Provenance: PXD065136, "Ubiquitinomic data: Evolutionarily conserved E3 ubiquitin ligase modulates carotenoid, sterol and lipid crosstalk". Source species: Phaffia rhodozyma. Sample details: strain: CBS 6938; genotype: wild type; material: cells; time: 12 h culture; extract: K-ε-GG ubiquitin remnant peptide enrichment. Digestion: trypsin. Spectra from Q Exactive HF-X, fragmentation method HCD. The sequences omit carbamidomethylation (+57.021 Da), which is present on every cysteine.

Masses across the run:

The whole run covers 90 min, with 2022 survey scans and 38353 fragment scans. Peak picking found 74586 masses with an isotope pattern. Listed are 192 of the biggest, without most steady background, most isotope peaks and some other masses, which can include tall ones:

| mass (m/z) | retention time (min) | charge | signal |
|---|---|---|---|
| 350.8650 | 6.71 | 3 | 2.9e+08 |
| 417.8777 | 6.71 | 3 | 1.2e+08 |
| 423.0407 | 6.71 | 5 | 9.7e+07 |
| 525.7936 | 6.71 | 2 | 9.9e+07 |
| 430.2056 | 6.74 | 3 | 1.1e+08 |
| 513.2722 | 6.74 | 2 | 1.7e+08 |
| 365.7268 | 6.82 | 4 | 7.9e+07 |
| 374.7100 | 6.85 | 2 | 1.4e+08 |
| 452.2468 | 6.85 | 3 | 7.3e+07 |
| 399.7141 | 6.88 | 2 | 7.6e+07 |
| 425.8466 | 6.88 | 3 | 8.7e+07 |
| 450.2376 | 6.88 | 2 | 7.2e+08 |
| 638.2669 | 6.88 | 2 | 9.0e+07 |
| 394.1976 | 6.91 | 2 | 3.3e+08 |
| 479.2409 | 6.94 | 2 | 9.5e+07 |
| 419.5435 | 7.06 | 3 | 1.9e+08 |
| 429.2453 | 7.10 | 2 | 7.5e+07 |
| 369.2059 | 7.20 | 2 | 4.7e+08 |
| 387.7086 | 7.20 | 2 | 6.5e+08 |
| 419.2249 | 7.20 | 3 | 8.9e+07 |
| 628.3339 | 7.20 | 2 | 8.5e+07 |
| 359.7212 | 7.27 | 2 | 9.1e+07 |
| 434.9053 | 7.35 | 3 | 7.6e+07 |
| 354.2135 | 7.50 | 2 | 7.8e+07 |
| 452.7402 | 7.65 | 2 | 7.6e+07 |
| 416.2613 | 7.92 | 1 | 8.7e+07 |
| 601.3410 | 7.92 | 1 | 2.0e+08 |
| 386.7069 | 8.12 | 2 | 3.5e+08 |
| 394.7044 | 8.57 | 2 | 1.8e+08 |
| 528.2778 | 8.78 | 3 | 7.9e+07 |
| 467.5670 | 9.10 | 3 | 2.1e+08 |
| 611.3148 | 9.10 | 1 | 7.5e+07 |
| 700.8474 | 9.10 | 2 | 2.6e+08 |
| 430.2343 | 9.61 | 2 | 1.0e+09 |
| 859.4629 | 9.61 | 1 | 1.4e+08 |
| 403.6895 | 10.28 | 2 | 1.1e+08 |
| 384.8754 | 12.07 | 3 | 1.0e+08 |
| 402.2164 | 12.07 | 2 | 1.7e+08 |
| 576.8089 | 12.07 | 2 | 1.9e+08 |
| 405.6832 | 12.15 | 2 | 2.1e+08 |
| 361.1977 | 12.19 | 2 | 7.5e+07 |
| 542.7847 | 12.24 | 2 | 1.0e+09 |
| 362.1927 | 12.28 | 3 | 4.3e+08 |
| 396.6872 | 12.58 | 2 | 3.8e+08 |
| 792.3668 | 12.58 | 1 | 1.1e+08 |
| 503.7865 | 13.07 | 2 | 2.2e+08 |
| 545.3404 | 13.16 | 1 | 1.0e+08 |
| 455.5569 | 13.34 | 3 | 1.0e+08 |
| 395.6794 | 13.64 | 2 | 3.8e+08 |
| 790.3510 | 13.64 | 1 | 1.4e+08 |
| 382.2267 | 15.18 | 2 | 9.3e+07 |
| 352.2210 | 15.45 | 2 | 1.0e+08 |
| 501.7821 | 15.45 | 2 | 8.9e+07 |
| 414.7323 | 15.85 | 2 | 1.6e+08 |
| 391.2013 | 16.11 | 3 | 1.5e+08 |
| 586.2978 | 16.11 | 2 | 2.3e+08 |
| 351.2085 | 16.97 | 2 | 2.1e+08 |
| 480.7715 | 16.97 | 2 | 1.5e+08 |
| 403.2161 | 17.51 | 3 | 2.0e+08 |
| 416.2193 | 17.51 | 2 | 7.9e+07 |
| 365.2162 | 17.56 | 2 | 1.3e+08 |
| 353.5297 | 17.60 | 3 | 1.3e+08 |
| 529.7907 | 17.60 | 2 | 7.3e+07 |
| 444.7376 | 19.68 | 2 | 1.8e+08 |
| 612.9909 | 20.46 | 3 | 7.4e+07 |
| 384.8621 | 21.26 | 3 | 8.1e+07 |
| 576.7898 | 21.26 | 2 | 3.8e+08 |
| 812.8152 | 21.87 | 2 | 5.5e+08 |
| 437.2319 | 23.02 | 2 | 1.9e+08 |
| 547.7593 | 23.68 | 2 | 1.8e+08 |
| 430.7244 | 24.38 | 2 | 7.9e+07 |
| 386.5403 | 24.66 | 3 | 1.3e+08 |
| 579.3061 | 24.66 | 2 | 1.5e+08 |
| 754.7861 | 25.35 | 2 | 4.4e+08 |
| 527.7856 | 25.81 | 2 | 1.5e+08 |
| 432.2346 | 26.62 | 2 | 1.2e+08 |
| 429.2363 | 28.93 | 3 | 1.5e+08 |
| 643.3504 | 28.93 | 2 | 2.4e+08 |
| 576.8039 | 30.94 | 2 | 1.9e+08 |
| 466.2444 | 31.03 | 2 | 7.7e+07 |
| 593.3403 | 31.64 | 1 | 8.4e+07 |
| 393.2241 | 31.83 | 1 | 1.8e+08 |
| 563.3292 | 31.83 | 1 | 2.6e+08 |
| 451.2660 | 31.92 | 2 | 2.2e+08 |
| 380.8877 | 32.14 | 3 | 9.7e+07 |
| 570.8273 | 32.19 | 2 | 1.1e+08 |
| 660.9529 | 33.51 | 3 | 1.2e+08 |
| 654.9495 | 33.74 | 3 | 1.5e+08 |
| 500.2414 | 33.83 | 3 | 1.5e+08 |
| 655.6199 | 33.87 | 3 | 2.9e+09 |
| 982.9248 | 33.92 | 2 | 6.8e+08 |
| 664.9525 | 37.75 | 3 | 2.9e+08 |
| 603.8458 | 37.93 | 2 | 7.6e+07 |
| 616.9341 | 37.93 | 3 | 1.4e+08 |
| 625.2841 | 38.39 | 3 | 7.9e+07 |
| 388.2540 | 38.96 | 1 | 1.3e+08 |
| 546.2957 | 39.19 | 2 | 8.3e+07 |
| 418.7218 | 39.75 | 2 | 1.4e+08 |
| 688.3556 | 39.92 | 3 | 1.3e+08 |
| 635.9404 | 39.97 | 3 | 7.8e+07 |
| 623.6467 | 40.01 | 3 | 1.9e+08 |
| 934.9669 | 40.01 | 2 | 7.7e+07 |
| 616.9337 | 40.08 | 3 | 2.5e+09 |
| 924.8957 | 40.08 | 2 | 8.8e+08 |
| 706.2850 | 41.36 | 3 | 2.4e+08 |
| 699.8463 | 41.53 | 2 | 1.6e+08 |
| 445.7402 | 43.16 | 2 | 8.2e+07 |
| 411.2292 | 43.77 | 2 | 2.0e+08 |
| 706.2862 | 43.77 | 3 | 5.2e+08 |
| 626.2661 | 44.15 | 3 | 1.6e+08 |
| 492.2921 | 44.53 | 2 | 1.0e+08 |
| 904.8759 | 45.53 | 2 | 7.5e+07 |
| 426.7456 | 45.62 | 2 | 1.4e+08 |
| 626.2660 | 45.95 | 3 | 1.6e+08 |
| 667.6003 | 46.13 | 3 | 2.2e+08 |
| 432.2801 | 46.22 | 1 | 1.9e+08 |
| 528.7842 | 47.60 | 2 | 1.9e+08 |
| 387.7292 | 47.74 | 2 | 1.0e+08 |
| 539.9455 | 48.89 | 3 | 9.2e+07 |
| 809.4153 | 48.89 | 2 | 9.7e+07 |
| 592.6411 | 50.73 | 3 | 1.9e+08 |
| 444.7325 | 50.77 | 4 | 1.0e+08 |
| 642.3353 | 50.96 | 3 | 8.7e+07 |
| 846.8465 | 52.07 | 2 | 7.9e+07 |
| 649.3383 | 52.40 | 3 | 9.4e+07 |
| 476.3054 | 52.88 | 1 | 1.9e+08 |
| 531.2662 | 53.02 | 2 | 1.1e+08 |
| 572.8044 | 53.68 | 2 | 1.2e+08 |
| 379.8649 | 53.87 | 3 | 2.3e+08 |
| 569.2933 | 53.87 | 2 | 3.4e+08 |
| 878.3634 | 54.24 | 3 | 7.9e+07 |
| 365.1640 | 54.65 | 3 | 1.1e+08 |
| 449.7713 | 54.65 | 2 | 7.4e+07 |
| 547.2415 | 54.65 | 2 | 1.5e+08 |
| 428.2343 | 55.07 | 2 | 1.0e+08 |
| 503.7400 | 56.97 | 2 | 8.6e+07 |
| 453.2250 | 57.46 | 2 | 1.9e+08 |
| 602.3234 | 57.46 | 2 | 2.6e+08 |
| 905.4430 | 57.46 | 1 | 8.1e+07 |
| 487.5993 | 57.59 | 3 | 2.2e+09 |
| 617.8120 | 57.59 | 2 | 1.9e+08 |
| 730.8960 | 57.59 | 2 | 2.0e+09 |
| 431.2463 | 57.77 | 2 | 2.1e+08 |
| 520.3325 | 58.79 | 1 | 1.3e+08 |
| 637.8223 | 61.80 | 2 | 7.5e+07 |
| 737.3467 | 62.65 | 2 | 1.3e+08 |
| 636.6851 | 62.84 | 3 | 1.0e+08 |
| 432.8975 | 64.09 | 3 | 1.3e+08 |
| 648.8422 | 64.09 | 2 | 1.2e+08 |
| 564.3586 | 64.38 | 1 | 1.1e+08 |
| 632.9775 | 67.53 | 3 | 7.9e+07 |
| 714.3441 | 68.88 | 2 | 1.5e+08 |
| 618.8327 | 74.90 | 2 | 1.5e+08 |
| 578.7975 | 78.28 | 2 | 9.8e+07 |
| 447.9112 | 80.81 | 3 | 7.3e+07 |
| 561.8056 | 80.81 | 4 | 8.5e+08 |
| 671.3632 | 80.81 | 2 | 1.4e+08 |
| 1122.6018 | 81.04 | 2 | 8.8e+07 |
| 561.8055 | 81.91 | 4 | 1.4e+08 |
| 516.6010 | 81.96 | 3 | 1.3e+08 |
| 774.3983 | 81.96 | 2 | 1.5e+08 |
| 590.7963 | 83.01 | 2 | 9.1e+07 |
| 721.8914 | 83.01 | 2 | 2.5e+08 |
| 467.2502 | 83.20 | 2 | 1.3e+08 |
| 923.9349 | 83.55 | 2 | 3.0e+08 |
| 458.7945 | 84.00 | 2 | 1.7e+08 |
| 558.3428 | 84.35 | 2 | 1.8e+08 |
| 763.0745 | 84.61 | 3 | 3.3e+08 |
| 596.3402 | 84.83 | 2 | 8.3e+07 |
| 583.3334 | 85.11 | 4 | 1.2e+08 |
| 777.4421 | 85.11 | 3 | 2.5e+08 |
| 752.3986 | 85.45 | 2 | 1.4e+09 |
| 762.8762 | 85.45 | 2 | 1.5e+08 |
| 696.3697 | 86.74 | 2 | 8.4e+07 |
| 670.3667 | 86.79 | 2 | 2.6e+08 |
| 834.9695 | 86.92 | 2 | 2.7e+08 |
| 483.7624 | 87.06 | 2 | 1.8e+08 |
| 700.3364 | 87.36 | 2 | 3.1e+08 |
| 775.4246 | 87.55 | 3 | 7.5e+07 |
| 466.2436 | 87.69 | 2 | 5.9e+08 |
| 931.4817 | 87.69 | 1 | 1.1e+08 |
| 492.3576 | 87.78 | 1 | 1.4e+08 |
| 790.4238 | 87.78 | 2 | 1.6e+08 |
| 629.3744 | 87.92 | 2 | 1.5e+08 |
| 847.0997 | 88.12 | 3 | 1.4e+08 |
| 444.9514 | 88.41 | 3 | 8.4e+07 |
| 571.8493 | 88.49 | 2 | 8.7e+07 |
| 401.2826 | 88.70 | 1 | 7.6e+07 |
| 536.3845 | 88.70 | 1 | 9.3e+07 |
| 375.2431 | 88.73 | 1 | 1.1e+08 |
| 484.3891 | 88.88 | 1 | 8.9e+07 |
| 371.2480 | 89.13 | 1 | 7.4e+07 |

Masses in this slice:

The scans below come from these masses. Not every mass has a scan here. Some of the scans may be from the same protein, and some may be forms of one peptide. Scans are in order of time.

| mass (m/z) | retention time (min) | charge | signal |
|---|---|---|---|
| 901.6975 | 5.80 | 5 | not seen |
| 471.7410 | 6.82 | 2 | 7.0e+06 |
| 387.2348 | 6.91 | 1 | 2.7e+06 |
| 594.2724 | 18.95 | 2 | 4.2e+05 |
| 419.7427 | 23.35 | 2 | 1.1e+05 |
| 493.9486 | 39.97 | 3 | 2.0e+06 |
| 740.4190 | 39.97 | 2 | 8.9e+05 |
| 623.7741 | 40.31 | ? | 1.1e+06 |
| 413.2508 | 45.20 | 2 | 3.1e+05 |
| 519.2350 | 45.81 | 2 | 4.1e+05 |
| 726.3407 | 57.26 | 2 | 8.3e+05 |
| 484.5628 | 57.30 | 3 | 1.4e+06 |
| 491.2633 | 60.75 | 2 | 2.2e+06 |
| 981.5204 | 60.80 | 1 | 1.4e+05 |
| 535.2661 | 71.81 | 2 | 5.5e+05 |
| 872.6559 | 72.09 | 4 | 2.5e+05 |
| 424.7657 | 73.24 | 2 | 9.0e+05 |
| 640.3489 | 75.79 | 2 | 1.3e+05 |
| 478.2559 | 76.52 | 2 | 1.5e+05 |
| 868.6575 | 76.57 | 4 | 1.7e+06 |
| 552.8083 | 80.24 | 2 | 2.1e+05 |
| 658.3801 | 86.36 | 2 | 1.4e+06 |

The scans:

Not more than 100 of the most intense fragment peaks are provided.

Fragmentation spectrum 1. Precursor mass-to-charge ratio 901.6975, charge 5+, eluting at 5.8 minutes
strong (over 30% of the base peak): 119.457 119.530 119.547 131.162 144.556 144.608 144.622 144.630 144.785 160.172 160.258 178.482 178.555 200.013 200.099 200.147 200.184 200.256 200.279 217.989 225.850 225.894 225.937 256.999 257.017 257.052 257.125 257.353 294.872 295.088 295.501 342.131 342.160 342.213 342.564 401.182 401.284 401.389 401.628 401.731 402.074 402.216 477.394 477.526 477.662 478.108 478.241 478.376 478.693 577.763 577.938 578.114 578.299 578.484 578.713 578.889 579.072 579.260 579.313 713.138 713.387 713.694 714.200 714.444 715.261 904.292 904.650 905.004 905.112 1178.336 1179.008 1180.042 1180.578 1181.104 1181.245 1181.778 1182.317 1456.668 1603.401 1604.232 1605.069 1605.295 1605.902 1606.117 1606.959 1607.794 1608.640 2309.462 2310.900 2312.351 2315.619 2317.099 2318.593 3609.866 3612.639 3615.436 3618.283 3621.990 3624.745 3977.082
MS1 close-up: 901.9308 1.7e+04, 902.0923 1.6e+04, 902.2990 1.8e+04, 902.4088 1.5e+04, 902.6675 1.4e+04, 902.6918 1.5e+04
Suggested sequence: no reliable match

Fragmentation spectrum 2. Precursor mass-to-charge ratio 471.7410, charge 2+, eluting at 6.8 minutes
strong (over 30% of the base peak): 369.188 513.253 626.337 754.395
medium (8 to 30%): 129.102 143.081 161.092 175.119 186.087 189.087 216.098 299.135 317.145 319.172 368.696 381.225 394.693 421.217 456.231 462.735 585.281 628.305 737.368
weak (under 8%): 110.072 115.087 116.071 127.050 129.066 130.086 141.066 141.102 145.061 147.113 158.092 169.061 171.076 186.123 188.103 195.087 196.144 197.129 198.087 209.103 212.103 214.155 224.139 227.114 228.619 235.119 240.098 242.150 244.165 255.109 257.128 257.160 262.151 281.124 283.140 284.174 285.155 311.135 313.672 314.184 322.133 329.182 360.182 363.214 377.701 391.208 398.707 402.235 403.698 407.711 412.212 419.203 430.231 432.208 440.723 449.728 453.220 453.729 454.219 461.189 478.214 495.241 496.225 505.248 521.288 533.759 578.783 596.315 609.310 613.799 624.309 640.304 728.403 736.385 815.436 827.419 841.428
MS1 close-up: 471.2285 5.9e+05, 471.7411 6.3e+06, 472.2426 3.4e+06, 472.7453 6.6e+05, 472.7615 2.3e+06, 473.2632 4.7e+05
Suggested sequence: TSQLGHGSR, 0.99
Marked peaks: {"175.119": "y1", "262.151": "y2", "319.172": "y3", "456.231": "y4", "228.619": "y4^2", "513.253": "y5", "257.128": "y5^2", "626.337": "y6", "313.672": "y6^2", "754.395": "y7", "377.701": "y7^2", "841.428": "y8", "421.217": "y8^2", "189.087": "b2", "317.145": "b3", "430.231": "b4", "624.309": "b6", "158.092": "y1-NH3", "495.241": "y5-H2O", "496.225": "y5-NH3", "609.310": "y6-NH3", "736.385": "y7-H2O", "737.368": "y7-NH3", "368.696": "y7-H2O^2", "369.188": "y7-NH3^2", "171.076": "b2-H2O", "299.135": "b3-H2O", "161.092": "a2", "402.235": "a4", "596.315": "a6", "462.735": "precursor-H2O^2", "127.050": "internal-GS-H2O", "145.061": "internal-GS", "188.103": "internal-SQ-CO", "195.087": "internal-GH", "198.087": "internal-SQ-H2O", "214.155": "internal-QL-CO", "216.098": "internal-SQ", "242.150": "internal-QL", "329.182": "internal-SQL", "110.072": "H immonium"}

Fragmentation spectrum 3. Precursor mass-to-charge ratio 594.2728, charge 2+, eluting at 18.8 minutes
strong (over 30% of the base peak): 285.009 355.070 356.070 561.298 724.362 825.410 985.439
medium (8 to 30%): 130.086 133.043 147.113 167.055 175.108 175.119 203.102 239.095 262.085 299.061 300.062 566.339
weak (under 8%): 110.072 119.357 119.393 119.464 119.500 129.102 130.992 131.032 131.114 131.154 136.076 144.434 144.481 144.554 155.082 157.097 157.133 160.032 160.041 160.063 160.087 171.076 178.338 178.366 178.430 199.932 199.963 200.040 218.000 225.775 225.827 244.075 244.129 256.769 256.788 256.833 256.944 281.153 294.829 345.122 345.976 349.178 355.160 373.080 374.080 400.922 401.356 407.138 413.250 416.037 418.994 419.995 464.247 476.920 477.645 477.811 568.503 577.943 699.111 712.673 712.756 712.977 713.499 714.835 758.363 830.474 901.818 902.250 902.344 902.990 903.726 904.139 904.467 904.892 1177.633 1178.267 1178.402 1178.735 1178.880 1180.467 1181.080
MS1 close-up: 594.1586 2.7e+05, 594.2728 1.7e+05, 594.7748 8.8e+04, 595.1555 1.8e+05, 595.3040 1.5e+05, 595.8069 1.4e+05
Suggested sequence: TTCTYPTTSR, 0.99
Marked peaks: {"175.119": "y1", "464.247": "y4", "561.298": "y5", "281.153": "y5^2", "724.362": "y6", "825.410": "y7", "985.439": "y8", "203.102": "b2", "345.122": "b3-H2O", "175.108": "a2", "133.043": "C(cam) immonium", "136.076": "Y immonium"}

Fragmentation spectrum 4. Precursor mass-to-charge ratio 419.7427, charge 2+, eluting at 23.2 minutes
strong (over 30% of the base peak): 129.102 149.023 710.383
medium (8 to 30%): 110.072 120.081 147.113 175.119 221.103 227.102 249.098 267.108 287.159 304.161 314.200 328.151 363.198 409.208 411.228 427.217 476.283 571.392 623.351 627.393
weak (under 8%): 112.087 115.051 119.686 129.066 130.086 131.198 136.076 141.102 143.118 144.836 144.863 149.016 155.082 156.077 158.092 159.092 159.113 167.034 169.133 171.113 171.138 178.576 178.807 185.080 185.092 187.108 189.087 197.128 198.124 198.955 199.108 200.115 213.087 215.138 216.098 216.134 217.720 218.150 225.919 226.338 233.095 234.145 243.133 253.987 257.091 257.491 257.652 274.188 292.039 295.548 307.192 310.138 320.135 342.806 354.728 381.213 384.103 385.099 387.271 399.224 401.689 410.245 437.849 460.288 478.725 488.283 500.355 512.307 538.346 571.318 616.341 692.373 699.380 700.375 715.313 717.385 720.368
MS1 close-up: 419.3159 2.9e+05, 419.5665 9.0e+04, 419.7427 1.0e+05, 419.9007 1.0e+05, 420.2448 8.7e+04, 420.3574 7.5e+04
Suggested sequence: KSFLSTR, 0.99
Marked peaks: {"175.119": "y1", "623.351": "y5", "710.383": "y6", "216.134": "b2", "363.198": "b3", "476.283": "b4", "158.092": "y1-NH3", "692.373": "y6-H2O", "198.124": "b2-H2O", "199.108": "b2-NH3", "411.228": "precursor-NH3^2", "112.087": "R-NH3 immonium", "120.081": "F immonium"}

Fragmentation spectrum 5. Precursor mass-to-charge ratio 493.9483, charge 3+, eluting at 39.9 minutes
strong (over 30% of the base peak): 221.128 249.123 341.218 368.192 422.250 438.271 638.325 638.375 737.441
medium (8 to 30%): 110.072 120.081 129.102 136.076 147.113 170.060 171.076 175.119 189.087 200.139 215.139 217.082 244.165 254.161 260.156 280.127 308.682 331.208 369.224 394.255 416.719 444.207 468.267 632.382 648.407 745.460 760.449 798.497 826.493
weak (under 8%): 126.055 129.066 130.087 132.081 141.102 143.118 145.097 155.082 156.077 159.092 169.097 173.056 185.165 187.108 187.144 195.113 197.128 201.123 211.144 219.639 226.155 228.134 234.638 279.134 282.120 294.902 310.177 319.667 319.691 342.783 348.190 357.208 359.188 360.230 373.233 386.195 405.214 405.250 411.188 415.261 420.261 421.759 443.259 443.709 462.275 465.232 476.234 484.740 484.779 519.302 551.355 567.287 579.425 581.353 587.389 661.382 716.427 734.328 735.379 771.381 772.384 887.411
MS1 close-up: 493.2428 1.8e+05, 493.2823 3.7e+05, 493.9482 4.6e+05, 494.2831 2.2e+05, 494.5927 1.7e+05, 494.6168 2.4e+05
Suggested sequence: TDPRPAPPPLPPPK, 0.99
Marked peaks: {"147.113": "y1", "244.165": "y2", "341.218": "y3", "438.271": "y4", "219.639": "y4^2", "551.355": "y5", "648.407": "y6", "745.460": "y7", "373.233": "y7^2", "421.759": "y8^2", "632.382": "y12^2", "217.082": "b2", "567.287": "b5", "638.325": "b6", "319.667": "b6^2", "735.379": "b7", "368.192": "b7^2", "416.719": "b8^2", "129.102": "y1-H2O", "130.087": "y1-NH3", "226.155": "y2-H2O", "420.261": "y4-H2O", "359.188": "b7-H2O^2", "189.087": "a2", "405.250": "internal-PPPL", "422.250": "internal-PRPA", "519.302": "internal-PRPAP"}
Probable second peptide in the scan: TFVGIHGVR (2+, m/z 493.28): y1 175.119, b2 249.123, y3 331.208, b3 348.190, b4 405.214, y4 468.267, y5 581.353, y6 638.375, y7 737.441

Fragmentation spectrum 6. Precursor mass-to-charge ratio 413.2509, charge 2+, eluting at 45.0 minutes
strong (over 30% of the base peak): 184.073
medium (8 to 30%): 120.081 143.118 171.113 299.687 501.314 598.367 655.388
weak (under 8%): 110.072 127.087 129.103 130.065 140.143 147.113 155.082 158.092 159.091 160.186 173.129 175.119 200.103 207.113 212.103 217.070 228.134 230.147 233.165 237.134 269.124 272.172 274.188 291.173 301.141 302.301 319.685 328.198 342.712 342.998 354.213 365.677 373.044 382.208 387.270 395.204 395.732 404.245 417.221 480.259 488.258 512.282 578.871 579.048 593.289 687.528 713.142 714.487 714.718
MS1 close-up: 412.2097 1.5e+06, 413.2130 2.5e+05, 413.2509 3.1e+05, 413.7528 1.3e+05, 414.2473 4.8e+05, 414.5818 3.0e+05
Suggested sequence: GLGPNLVR, 0.99
Marked peaks: {"175.119": "y1", "274.188": "y2", "387.270": "y3", "501.314": "y4", "598.367": "y5", "299.687": "y5^2", "655.388": "y6", "328.198": "y6^2", "171.113": "b2", "228.134": "b3", "158.092": "y1-NH3", "291.173": "y5-NH3^2", "319.685": "y6-NH3^2", "143.118": "a2", "404.245": "precursor-H2O^2", "127.087": "internal-GP-CO", "155.082": "internal-GP", "212.103": "internal-PN", "269.124": "internal-GPN", "382.208": "internal-LGPN"}

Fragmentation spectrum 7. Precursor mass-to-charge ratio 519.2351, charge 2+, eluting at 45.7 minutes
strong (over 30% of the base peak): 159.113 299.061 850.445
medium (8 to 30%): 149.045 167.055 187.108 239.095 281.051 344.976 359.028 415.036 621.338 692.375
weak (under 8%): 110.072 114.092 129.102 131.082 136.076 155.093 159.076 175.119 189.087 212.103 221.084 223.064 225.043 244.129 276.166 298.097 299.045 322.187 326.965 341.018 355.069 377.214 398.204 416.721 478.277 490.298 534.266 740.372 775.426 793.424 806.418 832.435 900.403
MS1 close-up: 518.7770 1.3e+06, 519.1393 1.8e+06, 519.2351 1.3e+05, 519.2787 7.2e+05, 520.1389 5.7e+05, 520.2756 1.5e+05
Suggested sequence: HCFDGVFR, 0.90
Marked peaks: {"175.119": "y1", "322.187": "y2", "478.277": "y4", "740.372": "y6", "900.403": "y7", "298.097": "b2", "110.072": "H immonium"}
Probable second peptide in the scan: SVGTAMLTTR (2+, m/z 518.78): b2 187.108, b3 244.129, y2 276.166, y3 377.214, y4 490.298, y5 621.338, y6 692.375, y7 793.424, y8 850.445

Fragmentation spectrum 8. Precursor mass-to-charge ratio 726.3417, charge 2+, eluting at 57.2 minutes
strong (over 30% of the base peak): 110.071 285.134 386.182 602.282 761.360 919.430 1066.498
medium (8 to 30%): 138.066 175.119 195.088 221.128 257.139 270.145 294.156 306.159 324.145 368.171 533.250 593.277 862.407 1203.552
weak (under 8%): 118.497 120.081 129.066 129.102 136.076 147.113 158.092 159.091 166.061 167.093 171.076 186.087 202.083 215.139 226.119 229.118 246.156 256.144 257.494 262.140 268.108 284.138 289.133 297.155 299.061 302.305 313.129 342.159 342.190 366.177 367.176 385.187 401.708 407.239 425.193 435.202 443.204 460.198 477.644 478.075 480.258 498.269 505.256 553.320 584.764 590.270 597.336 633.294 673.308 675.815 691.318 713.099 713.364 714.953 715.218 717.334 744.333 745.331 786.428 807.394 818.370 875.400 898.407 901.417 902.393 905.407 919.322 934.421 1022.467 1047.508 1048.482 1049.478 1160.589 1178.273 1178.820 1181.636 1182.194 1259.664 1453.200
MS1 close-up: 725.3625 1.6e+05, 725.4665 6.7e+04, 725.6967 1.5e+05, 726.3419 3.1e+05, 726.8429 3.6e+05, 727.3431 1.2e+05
Suggested sequence: TFHFGTPTQEMR, 0.99
Marked peaks: {"175.119": "y1", "306.159": "y2", "435.202": "y3", "761.360": "y6", "862.407": "y7", "919.430": "y8", "1066.498": "y9", "1203.552": "y10", "602.282": "y10^2", "675.815": "y11^2", "386.182": "b3", "533.250": "b4", "590.270": "b5", "691.318": "b6", "158.092": "y1-NH3", "289.133": "y2-NH3", "744.333": "y6-NH3", "901.417": "y8-H2O", "1048.482": "y9-H2O", "1049.478": "y9-NH3", "593.277": "y10-H2O^2", "368.171": "b3-H2O", "673.308": "b6-H2O", "221.128": "a2", "505.256": "a4", "717.334": "precursor-H2O^2", "257.139": "internal-FH-CO", "285.134": "internal-FH", "443.204": "internal-HFGT", "110.071": "H immonium", "120.081": "F immonium"}

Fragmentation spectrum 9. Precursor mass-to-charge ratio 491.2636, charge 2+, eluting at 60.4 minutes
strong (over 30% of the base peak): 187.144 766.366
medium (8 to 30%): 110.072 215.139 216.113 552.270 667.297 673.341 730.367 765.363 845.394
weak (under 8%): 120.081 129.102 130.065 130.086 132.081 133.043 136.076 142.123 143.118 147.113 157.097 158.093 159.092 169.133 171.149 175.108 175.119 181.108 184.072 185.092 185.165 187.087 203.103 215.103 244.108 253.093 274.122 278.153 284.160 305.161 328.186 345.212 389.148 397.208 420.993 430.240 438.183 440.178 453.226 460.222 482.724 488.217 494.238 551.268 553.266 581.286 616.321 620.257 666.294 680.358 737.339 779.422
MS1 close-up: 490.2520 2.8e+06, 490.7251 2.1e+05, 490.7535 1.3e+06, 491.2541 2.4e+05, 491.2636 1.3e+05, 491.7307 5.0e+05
Suggested sequence: TTVVQFMR, 0.90
Marked peaks: {"175.119": "y1", "453.226": "y3", "581.286": "y4", "680.358": "y5", "779.422": "y6", "203.103": "b2", "158.093": "y1-NH3", "185.092": "b2-H2O", "284.160": "b3-H2O", "175.108": "a2", "120.081": "F immonium"}
Probable second peptide in the scan: TIVDLCMK (2+, m/z 490.25): y1 147.113, b2 215.139, y2 278.153, y3 438.183, y4 551.268, y5 666.294, y6 765.363

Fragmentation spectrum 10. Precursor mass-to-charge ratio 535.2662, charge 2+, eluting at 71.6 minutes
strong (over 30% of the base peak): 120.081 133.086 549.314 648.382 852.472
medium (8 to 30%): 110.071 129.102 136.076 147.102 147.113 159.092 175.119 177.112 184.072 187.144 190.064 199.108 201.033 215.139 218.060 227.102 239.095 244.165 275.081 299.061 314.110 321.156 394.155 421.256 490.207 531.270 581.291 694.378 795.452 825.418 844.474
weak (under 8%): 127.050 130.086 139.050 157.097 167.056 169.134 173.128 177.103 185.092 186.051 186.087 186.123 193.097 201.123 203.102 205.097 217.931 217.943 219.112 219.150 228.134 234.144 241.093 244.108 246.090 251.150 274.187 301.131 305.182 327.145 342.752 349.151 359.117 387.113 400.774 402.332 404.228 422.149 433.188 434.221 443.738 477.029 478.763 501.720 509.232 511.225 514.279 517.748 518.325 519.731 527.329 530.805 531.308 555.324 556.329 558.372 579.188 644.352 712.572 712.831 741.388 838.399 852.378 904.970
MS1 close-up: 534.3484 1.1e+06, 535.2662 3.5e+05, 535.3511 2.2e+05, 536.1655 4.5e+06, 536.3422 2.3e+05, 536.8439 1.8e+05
Suggested sequence: GCGFVQFVR, 0.99
Marked peaks: {"175.119": "y1", "274.187": "y2", "421.256": "y3", "549.314": "y4", "648.382": "y5", "795.452": "y6", "852.472": "y7", "218.060": "b2", "275.081": "b3", "422.149": "b4", "404.228": "y3-NH3", "190.064": "a2", "394.155": "a4", "120.081": "F immonium"}
Probable second peptide in the scan: GGMMLFEASK (2+, m/z 535.75): y1 147.113, y2 234.144, b3 246.090, y3 305.182, y4 434.221, y5 581.291, y6 694.378, y7 825.418

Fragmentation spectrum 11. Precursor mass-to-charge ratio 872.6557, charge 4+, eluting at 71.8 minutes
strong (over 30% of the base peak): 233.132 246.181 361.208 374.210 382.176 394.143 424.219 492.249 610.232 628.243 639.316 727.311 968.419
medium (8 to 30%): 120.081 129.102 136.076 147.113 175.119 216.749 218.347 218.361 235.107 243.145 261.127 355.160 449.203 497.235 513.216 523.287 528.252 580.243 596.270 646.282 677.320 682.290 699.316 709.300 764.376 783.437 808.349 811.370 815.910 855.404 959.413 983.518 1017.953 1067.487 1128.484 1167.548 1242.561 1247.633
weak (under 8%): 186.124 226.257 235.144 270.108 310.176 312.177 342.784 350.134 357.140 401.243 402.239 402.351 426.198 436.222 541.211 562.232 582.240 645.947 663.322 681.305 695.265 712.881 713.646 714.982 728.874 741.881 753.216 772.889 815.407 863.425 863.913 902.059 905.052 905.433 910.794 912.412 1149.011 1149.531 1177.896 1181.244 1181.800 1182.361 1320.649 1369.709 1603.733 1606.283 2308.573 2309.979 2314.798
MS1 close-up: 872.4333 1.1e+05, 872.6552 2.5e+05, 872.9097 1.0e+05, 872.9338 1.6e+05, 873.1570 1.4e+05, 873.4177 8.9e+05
Suggested sequence: M[Oxidation]LISDSK[GG]VDAYVVPSEDEHLSETPADSEHR at M+1, 0.90
Marked peaks: {"175.119": "y1", "312.177": "y2", "528.252": "y4", "811.370": "y7", "912.412": "y8", "1128.484": "y10", "968.419": "y17^2", "645.947": "y17^3", "1017.953": "y18^2", "1067.487": "y19^2", "1149.011": "y20^2", "261.127": "b2", "374.210": "b3", "905.433": "b7", "677.320": "b11^2", "681.305": "y12-NH3^2", "959.413": "y17-H2O^2", "815.910": "b14-H2O^2", "233.132": "a2", "350.134": "internal-DAY", "449.203": "internal-VDAY", "695.265": "internal-PSEDEH", "136.076": "Y immonium", "646.282": "y17^3+i"}

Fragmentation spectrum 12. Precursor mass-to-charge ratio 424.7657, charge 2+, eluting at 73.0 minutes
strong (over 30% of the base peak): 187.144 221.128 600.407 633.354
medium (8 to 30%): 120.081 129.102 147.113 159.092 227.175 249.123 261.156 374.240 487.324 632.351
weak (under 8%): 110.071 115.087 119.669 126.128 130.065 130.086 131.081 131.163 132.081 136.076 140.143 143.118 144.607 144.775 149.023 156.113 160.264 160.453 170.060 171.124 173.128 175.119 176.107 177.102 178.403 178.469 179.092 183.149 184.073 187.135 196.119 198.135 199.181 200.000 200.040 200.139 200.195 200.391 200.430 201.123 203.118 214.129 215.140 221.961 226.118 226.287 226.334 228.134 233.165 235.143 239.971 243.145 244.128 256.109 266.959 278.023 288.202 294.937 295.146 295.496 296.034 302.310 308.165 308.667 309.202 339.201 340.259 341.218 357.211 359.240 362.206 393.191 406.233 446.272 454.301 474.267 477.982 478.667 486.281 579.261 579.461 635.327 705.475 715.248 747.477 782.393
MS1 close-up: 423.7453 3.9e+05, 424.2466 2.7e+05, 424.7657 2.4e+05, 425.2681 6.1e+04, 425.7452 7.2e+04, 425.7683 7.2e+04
Suggested sequence: TFLLLNK, 0.99
Marked peaks: {"147.113": "y1", "261.156": "y2", "374.240": "y3", "487.324": "y4", "600.407": "y5", "747.477": "y6", "249.123": "b2", "362.206": "b3", "129.102": "y1-H2O", "130.086": "y1-NH3", "243.145": "y2-H2O", "244.128": "y2-NH3", "357.211": "y3-NH3", "221.128": "a2", "199.181": "internal-LL-CO", "200.139": "internal-LN-CO", "227.175": "internal-LL", "228.134": "internal-LN", "340.259": "internal-LLL", "341.218": "internal-LLN", "454.301": "internal-LLLN", "120.081": "F immonium"}

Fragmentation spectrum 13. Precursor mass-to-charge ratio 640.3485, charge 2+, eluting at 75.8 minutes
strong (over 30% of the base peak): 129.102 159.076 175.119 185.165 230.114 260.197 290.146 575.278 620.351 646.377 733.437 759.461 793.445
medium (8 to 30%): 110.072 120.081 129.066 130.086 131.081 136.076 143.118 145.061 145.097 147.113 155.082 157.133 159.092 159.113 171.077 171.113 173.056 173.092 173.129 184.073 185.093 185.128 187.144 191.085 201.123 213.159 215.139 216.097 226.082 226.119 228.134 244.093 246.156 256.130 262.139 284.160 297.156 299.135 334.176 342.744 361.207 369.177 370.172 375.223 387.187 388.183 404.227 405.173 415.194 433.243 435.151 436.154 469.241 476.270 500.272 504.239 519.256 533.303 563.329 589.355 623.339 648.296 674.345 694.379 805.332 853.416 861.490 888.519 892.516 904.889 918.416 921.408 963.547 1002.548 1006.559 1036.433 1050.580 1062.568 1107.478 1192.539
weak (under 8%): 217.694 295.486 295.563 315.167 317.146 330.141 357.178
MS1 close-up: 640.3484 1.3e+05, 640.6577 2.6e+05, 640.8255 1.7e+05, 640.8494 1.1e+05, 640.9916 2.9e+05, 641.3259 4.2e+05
Suggested sequence: TGASAVVAYVVDK, 0.99
Marked peaks: {"147.113": "y1", "262.139": "y2", "361.207": "y3", "623.339": "y5", "694.379": "y6", "793.445": "y7", "892.516": "y8", "963.547": "y9", "1050.580": "y10", "159.076": "b2", "230.114": "b3", "317.146": "b4", "388.183": "b5", "129.102": "y1-H2O", "130.086": "y1-NH3", "299.135": "b4-H2O", "370.172": "b5-H2O", "469.241": "b6-H2O", "131.081": "a2", "216.097": "internal-GAS", "334.176": "internal-VAY", "433.243": "internal-VVAY", "136.076": "Y immonium"}
Probable second peptide in the scan: ATADSWEDWAK (2+, m/z 640.28): b2 173.092, y3 404.227, y4 519.256, y5 648.296, y7 921.408, y8 1036.433, y9 1107.478

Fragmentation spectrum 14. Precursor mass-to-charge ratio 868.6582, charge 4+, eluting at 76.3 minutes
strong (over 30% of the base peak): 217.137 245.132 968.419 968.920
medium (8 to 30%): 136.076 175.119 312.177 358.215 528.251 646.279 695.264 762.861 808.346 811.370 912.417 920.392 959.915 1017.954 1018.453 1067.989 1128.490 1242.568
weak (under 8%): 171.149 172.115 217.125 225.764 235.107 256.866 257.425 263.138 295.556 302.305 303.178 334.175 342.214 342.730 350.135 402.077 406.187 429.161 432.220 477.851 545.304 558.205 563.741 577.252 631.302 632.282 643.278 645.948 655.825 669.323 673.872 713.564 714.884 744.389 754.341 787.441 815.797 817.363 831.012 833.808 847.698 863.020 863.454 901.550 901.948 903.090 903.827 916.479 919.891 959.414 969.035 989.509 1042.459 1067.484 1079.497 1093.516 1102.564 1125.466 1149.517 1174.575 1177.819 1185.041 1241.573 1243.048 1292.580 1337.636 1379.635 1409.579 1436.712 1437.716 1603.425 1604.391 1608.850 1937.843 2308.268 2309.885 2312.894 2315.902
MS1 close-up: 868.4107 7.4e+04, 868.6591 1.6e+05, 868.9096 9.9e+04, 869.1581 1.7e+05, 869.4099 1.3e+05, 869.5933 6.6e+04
Suggested sequence: MLISDSK[GG]VDAYVVPSEDEHLSETPADSEHR at M+1, 0.99
Marked peaks: {"175.119": "y1", "312.177": "y2", "528.251": "y4", "643.278": "y5", "811.370": "y7", "406.187": "y7^2", "912.417": "y8", "1128.490": "y10", "1241.573": "y11", "754.341": "y13^2", "919.891": "y16^2", "968.419": "y17^2", "645.948": "y17^3", "1017.954": "y18^2", "1067.484": "y19^2", "245.132": "b2", "358.215": "b3", "1174.575": "b10", "1337.636": "b11", "669.323": "b11^2", "1436.712": "b12", "959.414": "y17-H2O^2", "217.137": "a2", "235.107": "internal-AY", "263.138": "internal-YV", "334.175": "internal-AYV", "342.214": "internal-K[GG]V", "350.135": "internal-DAY", "429.161": "internal-PSED", "558.205": "internal-PSEDE", "695.264": "internal-PSEDEH", "136.076": "Y immonium", "646.279": "y17^3+i", "920.392": "y16^2+i", "959.915": "y17-H2O^2+i", "968.920": "y17^2+i", "1018.453": "y18^2+i", "1067.989": "y19^2+i", "1242.568": "y11+i", "1437.716": "b12+i"}

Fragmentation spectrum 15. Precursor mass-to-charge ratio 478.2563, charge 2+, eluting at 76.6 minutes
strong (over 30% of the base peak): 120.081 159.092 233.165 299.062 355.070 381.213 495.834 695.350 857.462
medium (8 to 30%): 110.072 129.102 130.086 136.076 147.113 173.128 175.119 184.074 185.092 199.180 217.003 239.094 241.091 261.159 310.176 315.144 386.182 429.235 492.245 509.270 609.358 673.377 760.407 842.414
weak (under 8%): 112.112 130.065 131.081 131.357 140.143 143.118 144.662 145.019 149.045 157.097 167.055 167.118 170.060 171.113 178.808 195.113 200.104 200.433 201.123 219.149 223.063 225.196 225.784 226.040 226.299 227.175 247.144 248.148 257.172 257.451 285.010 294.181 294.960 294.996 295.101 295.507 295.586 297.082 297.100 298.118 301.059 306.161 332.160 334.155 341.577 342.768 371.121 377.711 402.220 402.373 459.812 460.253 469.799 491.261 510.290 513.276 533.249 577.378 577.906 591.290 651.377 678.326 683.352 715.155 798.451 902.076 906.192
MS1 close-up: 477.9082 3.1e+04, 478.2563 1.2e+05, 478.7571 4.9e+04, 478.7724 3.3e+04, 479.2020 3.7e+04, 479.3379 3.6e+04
Suggested sequence: LFWQAYK, 0.99
Marked peaks: {"147.113": "y1", "310.176": "y2", "381.213": "y3", "509.270": "y4", "695.350": "y5", "842.414": "y6", "261.159": "b2", "129.102": "y1-H2O", "130.086": "y1-NH3", "491.261": "y4-H2O", "492.245": "y4-NH3", "678.326": "y5-NH3", "233.165": "a2", "386.182": "internal-WQA", "533.249": "internal-FWQA", "120.081": "F immonium", "136.076": "Y immonium", "159.092": "W immonium"}

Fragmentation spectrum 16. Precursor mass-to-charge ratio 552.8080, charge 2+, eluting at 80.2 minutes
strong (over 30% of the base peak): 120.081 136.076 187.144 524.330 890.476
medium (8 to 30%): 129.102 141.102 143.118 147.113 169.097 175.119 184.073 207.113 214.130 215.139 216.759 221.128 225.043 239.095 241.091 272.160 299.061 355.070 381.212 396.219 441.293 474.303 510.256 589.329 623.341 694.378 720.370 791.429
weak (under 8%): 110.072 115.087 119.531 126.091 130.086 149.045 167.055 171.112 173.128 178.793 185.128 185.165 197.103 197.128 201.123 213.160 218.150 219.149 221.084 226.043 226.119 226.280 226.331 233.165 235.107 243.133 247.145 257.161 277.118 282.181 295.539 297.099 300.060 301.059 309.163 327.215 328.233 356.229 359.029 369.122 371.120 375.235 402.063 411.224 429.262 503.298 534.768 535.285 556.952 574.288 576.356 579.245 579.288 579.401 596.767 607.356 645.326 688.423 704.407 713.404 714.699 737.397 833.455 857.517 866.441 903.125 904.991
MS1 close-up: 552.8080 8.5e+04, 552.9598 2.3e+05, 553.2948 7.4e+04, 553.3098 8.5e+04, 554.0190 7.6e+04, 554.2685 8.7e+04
Suggested sequence: TLGLMDVTVR, 0.99
Marked peaks: {"175.119": "y1", "375.235": "y3", "474.303": "y4", "589.329": "y5", "720.370": "y6", "833.455": "y7", "890.476": "y8", "215.139": "b2", "272.160": "b3", "257.161": "y2-NH3", "197.128": "b2-H2O", "187.144": "a2"}

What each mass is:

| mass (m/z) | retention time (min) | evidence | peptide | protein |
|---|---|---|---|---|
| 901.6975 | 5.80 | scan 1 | unlabelled | - |
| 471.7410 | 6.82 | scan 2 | TSQLGHGSR | FOG: RRM domain (A0A0F7ST78) |
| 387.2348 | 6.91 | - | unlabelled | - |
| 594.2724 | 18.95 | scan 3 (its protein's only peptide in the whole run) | TTCTYPTTSR | Uncharacterized conserved protein, contains N-recognin-type Zn-finger (A0A0F7SHD0) (rests on one peptide) |
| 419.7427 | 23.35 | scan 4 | KSFLSTR | FOG: RRM domain (A0A0F7ST78) |
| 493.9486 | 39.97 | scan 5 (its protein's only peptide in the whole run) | TDPRPAPPPLPPPK | Uncharacterized protein (A0A0F7SXA0) (rests on one peptide) |
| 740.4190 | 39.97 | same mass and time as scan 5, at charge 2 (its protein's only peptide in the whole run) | TDPRPAPPPLPPPK | Uncharacterized protein (A0A0F7SXA0) (rests on one peptide) |
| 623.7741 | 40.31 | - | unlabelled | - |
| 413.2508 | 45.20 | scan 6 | GLGPNLVR | Mitochondrial carrier (A0A0F7SRW3) |
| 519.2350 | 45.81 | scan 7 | HCFDGVFR | Mitochondrial carrier (A0A0F7SRW3) |
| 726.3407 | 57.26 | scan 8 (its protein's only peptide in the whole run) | TFHFGTPTQEMR | Creatinase aminopeptidase (A0A0F7SIZ9) (rests on one peptide) |
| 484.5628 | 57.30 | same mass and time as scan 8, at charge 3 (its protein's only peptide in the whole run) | TFHFGTPTQEMR | Creatinase aminopeptidase (A0A0F7SIZ9) (rests on one peptide) |
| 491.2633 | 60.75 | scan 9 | TTVVQFMR | Uncharacterized protein (A0A0F7SR74) |
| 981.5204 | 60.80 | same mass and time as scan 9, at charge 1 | TTVVQFMR | Uncharacterized protein (A0A0F7SR74) |
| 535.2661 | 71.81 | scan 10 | GCGFVQFVR | FOG: RRM domain (A0A0F7ST78) |
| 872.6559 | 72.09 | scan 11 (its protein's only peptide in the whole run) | M[Oxidation]LISDSK[GG]VDAYVVPSEDEHLSETPADSEHR at M+1 | Creatinase aminopeptidase (A0A0F7SIZ9) (rests on one peptide) |
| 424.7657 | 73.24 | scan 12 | TFLLLNK | Adenylate cyclase (A0A0F7SR48) |
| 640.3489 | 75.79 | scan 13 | TGASAVVAYVVDK | Adenylate cyclase (A0A0F7SR48) |
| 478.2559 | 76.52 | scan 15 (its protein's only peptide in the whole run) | LFWQAYK | Zn(2)-C6 fungal-type DNA-binding domain (A0A0F7SZ68) (rests on one peptide) |
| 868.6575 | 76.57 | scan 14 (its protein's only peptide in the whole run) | MLISDSK[GG]VDAYVVPSEDEHLSETPADSEHR at M+1 | Creatinase aminopeptidase (A0A0F7SIZ9) (rests on one peptide) |
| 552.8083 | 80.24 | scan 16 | TLGLMDVTVR | Adenylate cyclase (A0A0F7SR48) |
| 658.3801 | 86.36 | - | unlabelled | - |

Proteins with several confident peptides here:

- Scans 2, 4 and 10: 3 peptides of FOG: RRM domain (A0A0F7ST78, Phaffia rhodozyma). These scans cover residues 346-352, 735-743 and 1187-1195 of its 1205 residues.
- Scans 6 and 7: 2 peptides of Mitochondrial carrier (A0A0F7SRW3, Phaffia rhodozyma). These scans cover residues 146-153 and 166-173 of its 293 residues.
- Scans 8, 11 and 14: 2 peptides of Creatinase aminopeptidase (A0A0F7SIZ9, Phaffia rhodozyma). These scans cover residues 1-30 and 427-438 of its 606 residues.
- Scans 12, 13 and 16: 3 peptides of Adenylate cyclase (A0A0F7SR48, Phaffia rhodozyma). These scans cover residues 1340-1349, 1453-1459 and 1502-1514 of its 2080 residues.